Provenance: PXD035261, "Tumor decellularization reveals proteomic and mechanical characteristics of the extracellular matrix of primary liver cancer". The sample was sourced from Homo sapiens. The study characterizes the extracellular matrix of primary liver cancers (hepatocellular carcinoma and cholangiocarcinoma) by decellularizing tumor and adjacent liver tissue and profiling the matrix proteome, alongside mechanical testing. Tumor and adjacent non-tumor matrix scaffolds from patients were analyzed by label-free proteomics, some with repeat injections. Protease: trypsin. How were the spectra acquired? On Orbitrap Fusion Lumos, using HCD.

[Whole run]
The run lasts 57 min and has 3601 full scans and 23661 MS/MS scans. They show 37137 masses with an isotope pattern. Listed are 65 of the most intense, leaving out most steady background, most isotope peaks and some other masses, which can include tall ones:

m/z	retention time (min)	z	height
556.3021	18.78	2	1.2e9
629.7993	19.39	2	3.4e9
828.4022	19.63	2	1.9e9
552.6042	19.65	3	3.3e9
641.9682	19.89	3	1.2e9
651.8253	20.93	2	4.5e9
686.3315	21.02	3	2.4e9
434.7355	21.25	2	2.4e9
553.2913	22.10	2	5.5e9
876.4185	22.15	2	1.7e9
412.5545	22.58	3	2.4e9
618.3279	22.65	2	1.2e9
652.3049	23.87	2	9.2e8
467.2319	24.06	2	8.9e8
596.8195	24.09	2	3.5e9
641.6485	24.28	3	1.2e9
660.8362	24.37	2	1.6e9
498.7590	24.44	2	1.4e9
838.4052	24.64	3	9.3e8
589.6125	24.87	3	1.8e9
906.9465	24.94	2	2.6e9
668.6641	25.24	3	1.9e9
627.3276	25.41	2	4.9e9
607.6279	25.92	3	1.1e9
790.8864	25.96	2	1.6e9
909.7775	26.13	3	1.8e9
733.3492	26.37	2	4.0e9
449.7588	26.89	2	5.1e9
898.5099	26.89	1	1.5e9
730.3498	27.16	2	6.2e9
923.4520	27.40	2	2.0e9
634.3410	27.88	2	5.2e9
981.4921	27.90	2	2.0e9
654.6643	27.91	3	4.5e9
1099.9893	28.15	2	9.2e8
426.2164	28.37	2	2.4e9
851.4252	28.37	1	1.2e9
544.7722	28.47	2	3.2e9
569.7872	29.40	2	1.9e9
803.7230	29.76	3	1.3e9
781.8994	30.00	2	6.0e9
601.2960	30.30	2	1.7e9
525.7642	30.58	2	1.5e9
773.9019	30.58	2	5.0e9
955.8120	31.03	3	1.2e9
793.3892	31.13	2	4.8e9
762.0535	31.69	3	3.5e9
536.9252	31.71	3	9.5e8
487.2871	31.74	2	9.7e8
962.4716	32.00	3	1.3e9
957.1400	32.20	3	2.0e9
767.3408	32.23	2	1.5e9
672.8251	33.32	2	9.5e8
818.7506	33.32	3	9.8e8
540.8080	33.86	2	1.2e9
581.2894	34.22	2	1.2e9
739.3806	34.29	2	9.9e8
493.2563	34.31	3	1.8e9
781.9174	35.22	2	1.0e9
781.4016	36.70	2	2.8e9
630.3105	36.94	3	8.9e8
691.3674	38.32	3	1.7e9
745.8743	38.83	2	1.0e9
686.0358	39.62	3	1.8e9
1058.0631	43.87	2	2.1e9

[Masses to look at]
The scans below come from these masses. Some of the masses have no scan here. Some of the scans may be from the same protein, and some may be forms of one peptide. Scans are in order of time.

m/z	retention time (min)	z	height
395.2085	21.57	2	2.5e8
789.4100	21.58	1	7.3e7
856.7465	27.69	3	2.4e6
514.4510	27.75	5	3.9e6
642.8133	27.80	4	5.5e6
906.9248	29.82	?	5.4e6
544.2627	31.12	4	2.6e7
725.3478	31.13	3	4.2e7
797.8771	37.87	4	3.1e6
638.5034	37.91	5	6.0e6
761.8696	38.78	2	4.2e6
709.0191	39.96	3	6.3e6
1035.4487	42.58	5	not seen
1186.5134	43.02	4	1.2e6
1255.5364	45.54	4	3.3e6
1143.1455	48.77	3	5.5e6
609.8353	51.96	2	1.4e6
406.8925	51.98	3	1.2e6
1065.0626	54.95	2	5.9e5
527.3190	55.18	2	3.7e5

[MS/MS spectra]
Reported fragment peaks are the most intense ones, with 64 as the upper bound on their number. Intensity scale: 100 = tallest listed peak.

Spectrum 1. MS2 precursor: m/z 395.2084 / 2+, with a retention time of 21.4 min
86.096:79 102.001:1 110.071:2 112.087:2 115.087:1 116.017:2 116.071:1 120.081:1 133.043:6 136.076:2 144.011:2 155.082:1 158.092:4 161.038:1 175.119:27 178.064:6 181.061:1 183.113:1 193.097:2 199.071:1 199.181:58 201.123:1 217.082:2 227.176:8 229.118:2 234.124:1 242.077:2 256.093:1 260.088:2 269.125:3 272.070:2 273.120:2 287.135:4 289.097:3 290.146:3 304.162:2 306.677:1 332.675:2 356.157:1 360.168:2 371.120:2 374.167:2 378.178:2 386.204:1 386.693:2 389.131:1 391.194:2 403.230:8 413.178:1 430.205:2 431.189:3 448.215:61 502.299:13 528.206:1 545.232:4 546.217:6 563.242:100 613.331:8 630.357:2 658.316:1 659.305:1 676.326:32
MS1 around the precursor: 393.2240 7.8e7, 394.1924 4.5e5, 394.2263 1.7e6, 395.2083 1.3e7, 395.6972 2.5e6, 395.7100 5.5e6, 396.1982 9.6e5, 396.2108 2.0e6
Proposed peptides:
- LLDGSER (firm)
Peak annotations: 175.119: y1, 304.162: y2, 391.194: y3, 448.215: y4, 563.242: y5, 676.326: y6, 227.176: b2, 158.092: y1-NH3, 287.135: y2-NH3, 374.167: y3-NH3, 430.205: y4-H2O, 431.189: y4-NH3, 545.232: y5-H2O, 546.217: y5-NH3, 273.120: y5-H2O^2, 658.316: y6-H2O, 659.305: y6-NH3, 199.181: a2, 386.204: precursor-H2O^2, 386.693: precursor-NH3^2, 199.071: internal SE-H2O, 201.123: internal LD-CO, 217.082: internal SE, 229.118: internal LD, 242.077: internal DGS-H2O, 260.088: internal DGS, 389.131: internal DGSE, 86.096: immonium L/I, 112.087: immonium R-NH3

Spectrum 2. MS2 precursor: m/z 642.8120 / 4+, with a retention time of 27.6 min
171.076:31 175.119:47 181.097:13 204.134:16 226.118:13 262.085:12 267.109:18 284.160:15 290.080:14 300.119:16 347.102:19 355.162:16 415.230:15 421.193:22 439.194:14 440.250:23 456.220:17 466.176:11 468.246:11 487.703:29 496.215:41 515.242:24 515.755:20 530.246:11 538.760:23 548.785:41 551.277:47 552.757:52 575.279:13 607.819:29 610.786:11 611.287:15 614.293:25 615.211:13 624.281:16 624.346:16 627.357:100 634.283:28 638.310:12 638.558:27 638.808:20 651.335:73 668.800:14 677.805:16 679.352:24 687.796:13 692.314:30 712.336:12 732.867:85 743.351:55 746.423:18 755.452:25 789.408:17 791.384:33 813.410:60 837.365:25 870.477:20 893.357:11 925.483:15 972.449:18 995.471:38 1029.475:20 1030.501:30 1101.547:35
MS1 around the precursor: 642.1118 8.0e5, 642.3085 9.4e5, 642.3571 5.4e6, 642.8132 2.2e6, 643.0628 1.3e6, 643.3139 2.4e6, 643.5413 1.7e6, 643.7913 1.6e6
Proposed peptides:
- HEKHESENLYSIAC[Carbamidomethyl]DKPQQVR (firm)
Peak annotations: 175.119: y1, 627.357: y5, 755.452: y6, 870.477: y7, 1030.501: y8, 515.755: y8^2, 1101.547: y9, 551.277: y9^2, 607.819: y10^2, 651.335: y11^2, 732.867: y12^2, 789.408: y13^2, 267.109: b2, 439.194: b7^2, 496.215: b8^2, 552.757: b9^2, 634.283: b10^2, 677.805: b11^2, 487.703: b8-NH3^2, 668.800: b11-H2O^2, 638.310: precursor-H2O^4, 638.558: precursor-NH3^4, 226.118: internal PQ, 347.102: internal AC[Carbamidomethyl]D, 638.808: precursor-NH3^4 iso1

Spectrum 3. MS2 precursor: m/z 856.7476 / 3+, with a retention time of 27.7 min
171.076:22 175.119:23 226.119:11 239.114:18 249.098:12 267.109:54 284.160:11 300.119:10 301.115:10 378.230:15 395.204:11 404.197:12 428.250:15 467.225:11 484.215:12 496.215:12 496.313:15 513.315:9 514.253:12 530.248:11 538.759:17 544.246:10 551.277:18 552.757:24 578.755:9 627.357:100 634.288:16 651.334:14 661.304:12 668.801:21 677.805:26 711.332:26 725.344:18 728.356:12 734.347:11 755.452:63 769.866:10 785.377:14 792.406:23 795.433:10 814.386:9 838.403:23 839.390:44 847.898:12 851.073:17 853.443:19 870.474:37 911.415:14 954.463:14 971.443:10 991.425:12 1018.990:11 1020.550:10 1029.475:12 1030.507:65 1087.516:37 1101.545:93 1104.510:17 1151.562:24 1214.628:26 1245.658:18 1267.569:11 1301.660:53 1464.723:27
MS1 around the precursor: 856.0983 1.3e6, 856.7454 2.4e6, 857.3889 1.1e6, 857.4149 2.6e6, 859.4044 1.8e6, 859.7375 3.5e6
The same neutral mass as scan 2, at another charge and at about the same time. The peaks in common include scan 2's y1, y5, y6, y7, y8, y9, y9^2 and y11^2.
Proposed peptides:
- HEKHESENLYSIAC[Carbamidomethyl]DKPQQVR (firm)
Peak annotations: 175.119: y1, 627.357: y5, 755.452: y6, 378.230: y6^2, 870.474: y7, 1030.507: y8, 1101.545: y9, 551.277: y9^2, 1214.628: y10, 1301.660: y11, 651.334: y11^2, 1464.723: y12, 954.463: y16^2, 1018.990: y17^2, 1087.516: y18^2, 1151.562: y19^2, 267.109: b2, 395.204: b3, 661.304: b5, 991.425: b8, 496.215: b8^2, 1104.510: b9, 552.757: b9^2, 1267.569: b10, 634.288: b10^2, 677.805: b11^2, 734.347: b12^2, 769.866: b13^2, 971.443: b16^2, 249.098: b2-H2O, 514.253: b4-H2O, 544.246: b9-NH3^2, 668.801: b11-H2O^2, 725.344: b12-H2O^2, 239.114: a2, 851.073: precursor-NH3^3, 226.119: internal PQ

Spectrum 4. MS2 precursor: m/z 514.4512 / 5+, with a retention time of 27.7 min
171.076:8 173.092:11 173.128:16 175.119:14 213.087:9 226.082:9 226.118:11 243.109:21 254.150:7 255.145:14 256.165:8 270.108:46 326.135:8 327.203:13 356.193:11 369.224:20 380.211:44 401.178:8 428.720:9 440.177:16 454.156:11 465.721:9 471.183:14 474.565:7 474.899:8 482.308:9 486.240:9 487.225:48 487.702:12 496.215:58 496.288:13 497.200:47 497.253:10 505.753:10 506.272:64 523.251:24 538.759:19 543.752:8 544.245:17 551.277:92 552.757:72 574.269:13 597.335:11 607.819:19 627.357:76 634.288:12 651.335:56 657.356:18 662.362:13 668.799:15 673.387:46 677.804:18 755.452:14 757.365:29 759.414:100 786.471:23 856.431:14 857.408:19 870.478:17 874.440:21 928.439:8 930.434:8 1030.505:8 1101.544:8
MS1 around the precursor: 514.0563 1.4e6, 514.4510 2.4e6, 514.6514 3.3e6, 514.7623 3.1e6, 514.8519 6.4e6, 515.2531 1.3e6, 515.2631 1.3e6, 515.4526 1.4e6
Same neutral mass as scan 2, in a different charge state and at about the same time. Recurring here: that scan's y5, y6, y7, y8, y9, y9^2, y10^2 and y11^2.
Proposed peptides:
- HEKHESENLYSIAC[Carbamidomethyl]DKPQQVR (firm)
Peak annotations: 175.119: y1, 627.357: y5, 755.452: y6, 870.478: y7, 1030.505: y8, 1101.544: y9, 551.277: y9^2, 607.819: y10^2, 651.335: y11^2, 496.215: b8^2, 552.757: b9^2, 634.288: b10^2, 677.804: b11^2, 487.702: b8-NH3^2, 543.752: b9-H2O^2, 544.245: b9-NH3^2, 668.799: b11-H2O^2, 356.193: internal QQV

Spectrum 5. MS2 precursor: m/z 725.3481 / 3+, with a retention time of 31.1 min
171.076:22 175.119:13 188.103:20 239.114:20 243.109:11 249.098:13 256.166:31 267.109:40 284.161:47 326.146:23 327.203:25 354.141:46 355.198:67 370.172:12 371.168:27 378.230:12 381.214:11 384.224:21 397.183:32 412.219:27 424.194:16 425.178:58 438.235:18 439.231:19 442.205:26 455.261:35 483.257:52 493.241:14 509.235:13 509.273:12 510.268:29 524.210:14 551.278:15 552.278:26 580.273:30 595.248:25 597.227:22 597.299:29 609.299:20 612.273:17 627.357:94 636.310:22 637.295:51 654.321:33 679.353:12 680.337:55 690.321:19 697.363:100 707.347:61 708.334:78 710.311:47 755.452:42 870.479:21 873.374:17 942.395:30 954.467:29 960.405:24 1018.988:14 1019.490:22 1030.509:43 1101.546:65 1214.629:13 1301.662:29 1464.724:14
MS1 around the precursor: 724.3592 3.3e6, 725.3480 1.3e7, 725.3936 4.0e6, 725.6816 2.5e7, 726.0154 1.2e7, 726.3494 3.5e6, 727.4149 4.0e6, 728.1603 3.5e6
Against scan 2, the neutral mass is about 394.20 Da lighter. Shared peaks include scan 2's b2, y1, y5, y6, y7, y8, y9 and y9^2.
Proposed peptides:
- HESENLYSIAC[Carbamidomethyl]DKPQQVR (firm)
Peak annotations: 175.119: y1, 627.357: y5, 755.452: y6, 378.230: y6^2, 870.479: y7, 1030.509: y8, 1101.546: y9, 551.278: y9^2, 1214.629: y10, 1301.662: y11, 1464.724: y12, 954.467: y16^2, 1018.988: y17^2, 267.109: b2, 354.141: b3, 597.227: b5, 710.311: b6, 873.374: b7, 960.405: b8, 249.098: b2-H2O, 942.395: b8-H2O, 239.114: a2, 326.146: a3, 1019.490: y17^2 iso1

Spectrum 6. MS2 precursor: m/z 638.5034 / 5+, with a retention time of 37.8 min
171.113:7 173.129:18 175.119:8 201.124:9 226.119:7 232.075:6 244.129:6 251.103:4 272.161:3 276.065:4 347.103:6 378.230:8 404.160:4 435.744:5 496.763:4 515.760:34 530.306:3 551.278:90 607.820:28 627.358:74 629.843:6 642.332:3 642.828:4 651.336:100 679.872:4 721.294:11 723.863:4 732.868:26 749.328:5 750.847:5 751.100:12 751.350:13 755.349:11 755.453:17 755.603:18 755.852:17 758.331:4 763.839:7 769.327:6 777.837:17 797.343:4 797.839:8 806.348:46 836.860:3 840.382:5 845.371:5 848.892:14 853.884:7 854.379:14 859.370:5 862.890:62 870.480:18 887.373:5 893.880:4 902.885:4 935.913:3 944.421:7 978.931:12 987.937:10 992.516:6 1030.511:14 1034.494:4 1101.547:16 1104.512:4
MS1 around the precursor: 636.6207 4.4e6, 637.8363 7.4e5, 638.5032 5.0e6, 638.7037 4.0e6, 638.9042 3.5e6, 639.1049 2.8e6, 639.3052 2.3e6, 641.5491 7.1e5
Against scan 3, the neutral mass is about 620.26 Da heavier. Shared peaks include that scan's y5, y6, y6^2, y7, y8, y9, y9^2 and y11^2. Moved by the same mass, divided by the ion's charge: that scan's b2 to 887.373 (b8 here), b8^2 to 806.348 (b14^2 here), b9^2 to 862.890 (b15^2 here), b10^2 to 944.421 (b16^2 here), b11^2 to 987.937 (b17^2 here).
Proposed peptides:
- GIGDMFHEKHESENLYSIAC[Carbamidomethyl]DKPQQVR (firm)
Peak annotations: 175.119: y1, 530.306: y4, 627.358: y5, 755.453: y6, 378.230: y6^2, 870.480: y7, 435.744: y7^2, 1030.511: y8, 515.760: y8^2, 1101.547: y9, 551.278: y9^2, 607.820: y10^2, 651.336: y11^2, 732.868: y12^2, 171.113: b2, 758.331: b7, 887.373: b8, 749.328: b13^2, 806.348: b14^2, 862.890: b15^2, 944.421: b16^2, 987.937: b17^2, 642.332: y11-H2O^2, 642.828: y11-NH3^2, 723.863: y12-H2O^2, 797.343: b14-H2O^2, 797.839: b14-NH3^2, 853.884: b15-H2O^2, 854.379: b15-NH3^2, 935.913: b16-NH3^2, 978.931: b17-H2O^2, 173.129: internal SI-CO, 201.124: internal SI, 226.119: internal PQ, 232.075: internal AC[Carbamidomethyl], 244.129: internal DK, 251.103: internal YS, 272.161: internal SIA, 276.065: internal C[Carbamidomethyl]D, 347.103: internal AC[Carbamidomethyl]D, 404.160: internal C[Carbamidomethyl]DK

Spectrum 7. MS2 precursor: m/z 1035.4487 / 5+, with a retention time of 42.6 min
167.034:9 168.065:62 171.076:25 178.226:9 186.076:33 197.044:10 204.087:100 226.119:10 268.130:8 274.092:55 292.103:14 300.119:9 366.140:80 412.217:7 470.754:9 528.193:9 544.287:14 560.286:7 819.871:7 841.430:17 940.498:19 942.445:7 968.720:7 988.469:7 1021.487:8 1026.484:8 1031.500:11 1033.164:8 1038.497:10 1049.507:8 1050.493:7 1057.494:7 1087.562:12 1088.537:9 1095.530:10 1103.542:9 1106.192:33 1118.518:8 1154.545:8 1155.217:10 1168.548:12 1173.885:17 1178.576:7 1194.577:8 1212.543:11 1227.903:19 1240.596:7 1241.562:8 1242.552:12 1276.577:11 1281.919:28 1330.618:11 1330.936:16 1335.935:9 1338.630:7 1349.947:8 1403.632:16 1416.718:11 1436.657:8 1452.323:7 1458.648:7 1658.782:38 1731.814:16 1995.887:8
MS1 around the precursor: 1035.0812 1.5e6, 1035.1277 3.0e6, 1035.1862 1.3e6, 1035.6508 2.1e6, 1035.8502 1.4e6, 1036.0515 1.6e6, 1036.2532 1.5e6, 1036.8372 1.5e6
Proposed peptides: no peptide assigned

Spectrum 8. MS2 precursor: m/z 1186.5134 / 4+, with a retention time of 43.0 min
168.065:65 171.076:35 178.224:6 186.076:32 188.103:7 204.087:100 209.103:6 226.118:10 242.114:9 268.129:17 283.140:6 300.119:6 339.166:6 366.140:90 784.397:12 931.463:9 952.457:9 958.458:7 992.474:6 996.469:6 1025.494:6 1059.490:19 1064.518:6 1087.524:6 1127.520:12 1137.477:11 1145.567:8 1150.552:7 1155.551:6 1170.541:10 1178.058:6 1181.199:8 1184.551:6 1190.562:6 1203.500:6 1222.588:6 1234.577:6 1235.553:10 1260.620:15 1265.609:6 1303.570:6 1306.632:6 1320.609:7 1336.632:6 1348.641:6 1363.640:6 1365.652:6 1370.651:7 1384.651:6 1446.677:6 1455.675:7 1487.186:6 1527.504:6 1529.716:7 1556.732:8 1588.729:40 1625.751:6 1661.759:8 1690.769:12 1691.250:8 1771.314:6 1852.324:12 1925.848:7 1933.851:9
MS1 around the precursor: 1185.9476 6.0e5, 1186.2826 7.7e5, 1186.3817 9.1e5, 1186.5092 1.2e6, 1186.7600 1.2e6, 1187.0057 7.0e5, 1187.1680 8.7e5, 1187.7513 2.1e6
Proposed peptides:
- HAELSFVFLTDGVTGN[Glycan:HexNAc4Hex5Fuc1]DSLHESAHSM[Oxidation]R at M+1 (good)
Peak annotations: 1170.541: y10, 209.103: b2, 226.118: b4^2, 784.397: b7, 931.463: b8, 1260.620: b11, 168.065: HexNAc-2H2O oxonium, 186.076: HexNAc-H2O oxonium, 204.087: HexNAc oxonium, 366.140: HexHexNAc oxonium, 1059.490: Y1^3, 1181.199: Y3^3, 1487.186: Y0^2, 1588.729: Y1^2, 1661.759: Y1+Fuc^2, 1771.314: Y3^2, 1852.324: Y4^2

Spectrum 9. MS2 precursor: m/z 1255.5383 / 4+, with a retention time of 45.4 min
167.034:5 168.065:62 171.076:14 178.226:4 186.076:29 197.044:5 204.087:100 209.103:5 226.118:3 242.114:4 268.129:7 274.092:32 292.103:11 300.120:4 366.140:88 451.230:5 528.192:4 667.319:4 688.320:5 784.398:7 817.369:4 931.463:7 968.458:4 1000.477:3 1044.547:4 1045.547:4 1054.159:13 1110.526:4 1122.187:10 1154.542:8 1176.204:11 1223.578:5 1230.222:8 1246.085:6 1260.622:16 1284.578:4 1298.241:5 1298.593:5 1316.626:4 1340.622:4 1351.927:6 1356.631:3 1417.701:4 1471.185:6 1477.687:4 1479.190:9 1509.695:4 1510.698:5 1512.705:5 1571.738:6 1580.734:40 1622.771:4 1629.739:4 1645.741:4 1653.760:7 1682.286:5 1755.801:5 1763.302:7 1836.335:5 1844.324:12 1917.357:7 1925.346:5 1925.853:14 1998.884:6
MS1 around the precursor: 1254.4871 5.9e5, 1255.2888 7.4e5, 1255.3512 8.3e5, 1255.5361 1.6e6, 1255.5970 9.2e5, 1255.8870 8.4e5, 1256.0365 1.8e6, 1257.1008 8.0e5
Proposed peptides:
- HAELSFVFLTDGVTGN[Glycan:HexNAc4Hex5Fuc1NeuAc1]DSLHESAHSMR at M+2 (good)
Peak annotations: 688.320: y6, 817.369: y7, 1154.542: y10, 209.103: b2, 451.230: b4, 226.118: b4^2, 784.398: b7, 931.463: b8, 1044.547: b9, 1260.622: b11, 667.319: b6-H2O, 168.065: HexNAc-2H2O oxonium, 186.076: HexNAc-H2O oxonium, 204.087: HexNAc oxonium, 274.092: NeuAc-H2O oxonium, 292.103: NeuAc oxonium, 366.140: HexHexNAc oxonium, 528.192: Hex2HexNAc oxonium, 1054.159: Y1^3, 1479.190: Y0^2, 1580.734: Y1^2, 1653.760: Y1+Fuc^2, 1682.286: Y2^2, 1763.302: Y3^2, 1844.324: Y4^2, 1925.346: Y5^2, 1045.547: b9 iso1, 1925.853: Y5^2 iso1

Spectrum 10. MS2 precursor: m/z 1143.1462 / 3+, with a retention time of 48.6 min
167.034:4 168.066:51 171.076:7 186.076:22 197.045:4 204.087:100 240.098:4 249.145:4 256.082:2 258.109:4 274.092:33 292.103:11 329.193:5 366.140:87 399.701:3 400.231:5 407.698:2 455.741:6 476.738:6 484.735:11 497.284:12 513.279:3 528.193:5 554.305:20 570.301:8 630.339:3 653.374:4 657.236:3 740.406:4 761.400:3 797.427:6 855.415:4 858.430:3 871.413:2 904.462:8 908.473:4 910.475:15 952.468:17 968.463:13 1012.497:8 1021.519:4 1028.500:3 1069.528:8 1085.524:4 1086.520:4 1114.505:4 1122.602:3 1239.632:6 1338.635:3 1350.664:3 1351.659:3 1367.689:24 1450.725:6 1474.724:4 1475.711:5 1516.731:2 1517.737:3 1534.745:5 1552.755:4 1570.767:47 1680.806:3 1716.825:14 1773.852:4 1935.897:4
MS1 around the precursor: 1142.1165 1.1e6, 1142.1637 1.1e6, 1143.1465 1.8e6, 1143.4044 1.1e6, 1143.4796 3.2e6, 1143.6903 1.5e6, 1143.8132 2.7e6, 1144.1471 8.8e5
Proposed peptides:
- N[Glycan:HexNAc4Hex5Fuc1NeuAc1]MTLFSDLVAEK (good)
Peak annotations: 761.400: y7, 908.473: y8, 1122.602: y10, 1021.519: b9, 168.066: HexNAc-2H2O oxonium, 186.076: HexNAc-H2O oxonium, 204.087: HexNAc oxonium, 274.092: NeuAc-H2O oxonium, 292.103: NeuAc oxonium, 366.140: HexHexNAc oxonium, 528.193: Hex2HexNAc oxonium, 657.236: HexHexNAcNeuAc oxonium, 968.463: Y3^2, 1367.689: Y0, 1570.767: Y1, 1716.825: Y1+Fuc, 1773.852: Y2, 1935.897: Y3

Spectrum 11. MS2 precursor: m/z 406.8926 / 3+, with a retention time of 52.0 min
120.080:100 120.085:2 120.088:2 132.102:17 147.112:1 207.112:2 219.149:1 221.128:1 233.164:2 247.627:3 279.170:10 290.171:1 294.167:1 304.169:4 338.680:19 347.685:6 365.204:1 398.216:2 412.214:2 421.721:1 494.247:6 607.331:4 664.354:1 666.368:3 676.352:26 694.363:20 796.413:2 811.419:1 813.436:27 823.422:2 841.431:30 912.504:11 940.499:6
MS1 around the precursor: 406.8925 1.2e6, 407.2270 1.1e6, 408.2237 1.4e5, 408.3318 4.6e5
Proposed peptides:
- RHAELSFVFL (firm)
Peak annotations: 132.102: y1, 279.170: y2, 294.167: b2, 365.204: b3, 494.247: b4, 247.627: b4^2, 607.331: b5, 304.169: b5^2, 694.363: b6, 347.685: b6^2, 841.431: b7, 940.499: b8, 676.352: b6-H2O, 338.680: b6-H2O^2, 823.422: b7-H2O, 412.214: b7-H2O^2, 666.368: a6, 813.436: a7, 912.504: a8, 120.080: immonium F

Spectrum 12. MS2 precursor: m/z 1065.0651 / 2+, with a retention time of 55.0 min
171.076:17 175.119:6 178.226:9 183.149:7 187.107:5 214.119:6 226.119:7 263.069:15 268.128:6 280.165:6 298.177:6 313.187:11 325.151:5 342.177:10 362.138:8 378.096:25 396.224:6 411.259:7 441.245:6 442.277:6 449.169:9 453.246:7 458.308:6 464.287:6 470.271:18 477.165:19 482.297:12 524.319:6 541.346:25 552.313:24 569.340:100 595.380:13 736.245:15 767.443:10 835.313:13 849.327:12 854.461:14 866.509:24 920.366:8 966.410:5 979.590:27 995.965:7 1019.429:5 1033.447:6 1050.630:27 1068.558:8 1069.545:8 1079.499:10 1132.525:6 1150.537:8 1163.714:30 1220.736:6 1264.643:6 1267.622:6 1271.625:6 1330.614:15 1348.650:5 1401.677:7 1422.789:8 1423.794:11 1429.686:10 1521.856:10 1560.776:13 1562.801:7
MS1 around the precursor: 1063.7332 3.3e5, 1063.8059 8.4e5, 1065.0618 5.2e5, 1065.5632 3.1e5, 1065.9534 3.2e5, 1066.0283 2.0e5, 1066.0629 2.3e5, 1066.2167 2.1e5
Proposed peptides:
- KQNVVPTVLALGSDVDM[Oxidation]DVL (firm)
Peak annotations: 966.410: y9, 1079.499: y10, 1150.537: y11, 1560.776: y15, 470.271: b4, 569.340: b5, 767.443: b7, 866.509: b8, 979.590: b9, 1050.630: b10, 1163.714: b11, 1220.736: b12, 1422.789: b14, 1521.856: b15, 1132.525: y11-H2O, 453.246: b4-NH3, 552.313: b5-NH3, 442.277: a4, 541.346: a5, 214.119: internal NV, 263.069: internal DM[Oxidation], 280.165: internal VPT-H2O, 298.177: internal VPT, 313.187: internal NVV, 342.177: internal QNV, 362.138: internal VDM[Oxidation], 378.096: internal DM[Oxidation]D, 411.259: internal PTVL, 441.245: internal QNVV, 477.165: internal DVDM[Oxidation], 482.297: internal PTVLA, 595.380: internal PTVLAL, 1423.794: b14 iso1

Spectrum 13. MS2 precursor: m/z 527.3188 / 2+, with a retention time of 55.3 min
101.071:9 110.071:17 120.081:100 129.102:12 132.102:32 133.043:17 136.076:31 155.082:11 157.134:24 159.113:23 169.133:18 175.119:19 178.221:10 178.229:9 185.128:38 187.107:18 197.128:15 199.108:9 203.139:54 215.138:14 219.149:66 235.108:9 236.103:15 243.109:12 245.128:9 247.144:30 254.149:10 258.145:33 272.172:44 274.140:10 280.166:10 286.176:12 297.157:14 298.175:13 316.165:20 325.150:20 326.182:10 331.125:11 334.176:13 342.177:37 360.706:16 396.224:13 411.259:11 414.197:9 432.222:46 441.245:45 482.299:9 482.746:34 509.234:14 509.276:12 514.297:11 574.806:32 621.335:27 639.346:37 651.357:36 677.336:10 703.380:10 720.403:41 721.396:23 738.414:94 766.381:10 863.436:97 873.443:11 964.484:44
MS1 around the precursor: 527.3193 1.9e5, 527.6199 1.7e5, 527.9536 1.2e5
Proposed peptides:
- QNVVPTVLAL (firm)
Peak annotations: 132.102: y1, 203.139: y2, 243.109: b2, 342.177: b3, 441.245: b4, 639.346: b6, 738.414: b7, 185.128: y2-H2O, 325.150: b3-NH3, 621.335: b6-H2O, 720.403: b7-H2O, 101.071: a1, 280.166: internal VPT-H2O, 298.175: internal VPT, 411.259: internal PTVL, 482.299: internal PTVLA

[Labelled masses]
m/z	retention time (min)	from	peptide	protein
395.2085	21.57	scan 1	LLDGSER	COL6A2 (or a close relative)
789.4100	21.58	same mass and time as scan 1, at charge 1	LLDGSER	COL6A2 (or a close relative)
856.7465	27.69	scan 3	HEKHESENLYSIAC[Carbamidomethyl]DKPQQVR	COL6A2
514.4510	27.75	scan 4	HEKHESENLYSIAC[Carbamidomethyl]DKPQQVR	COL6A2
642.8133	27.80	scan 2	HEKHESENLYSIAC[Carbamidomethyl]DKPQQVR	COL6A2
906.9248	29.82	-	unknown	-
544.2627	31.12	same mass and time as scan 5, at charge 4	HESENLYSIAC[Carbamidomethyl]DKPQQVR	COL6A2
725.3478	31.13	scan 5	HESENLYSIAC[Carbamidomethyl]DKPQQVR	COL6A2
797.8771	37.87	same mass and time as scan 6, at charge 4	GIGDMFHEKHESENLYSIAC[Carbamidomethyl]DKPQQVR	COL6A2
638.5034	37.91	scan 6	GIGDMFHEKHESENLYSIAC[Carbamidomethyl]DKPQQVR	COL6A2
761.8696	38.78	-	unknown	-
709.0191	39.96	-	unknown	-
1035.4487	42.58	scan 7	unknown	-
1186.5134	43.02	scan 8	HAELSFVFLTDGVTGN[Glycan:HexNAc4Hex5Fuc1]DSLHESAHSM[Oxidation]R at M+1	COL6A2
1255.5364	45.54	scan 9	HAELSFVFLTDGVTGN[Glycan:HexNAc4Hex5Fuc1NeuAc1]DSLHESAHSMR at M+2	COL6A2
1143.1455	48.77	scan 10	N[Glycan:HexNAc4Hex5Fuc1NeuAc1]MTLFSDLVAEK	COL6A2
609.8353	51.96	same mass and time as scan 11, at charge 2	RHAELSFVFL	COL6A2
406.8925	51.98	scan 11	RHAELSFVFL	COL6A2
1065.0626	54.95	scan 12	KQNVVPTVLALGSDVDM[Oxidation]DVL	COL6A2
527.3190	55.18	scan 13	QNVVPTVLAL	COL6A2

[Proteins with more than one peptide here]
- Scans 1, 2, 3, 4, 5, 6, 8, 9, 10, 11, 12 and 13: 9 peptides of Collagen alpha-2(VI) chain (COL6A2, P12110). These scans cover residues 758-796, 837-843 and 938-985 of its 1019 residues. 1 of the peptides could also come from a close relative.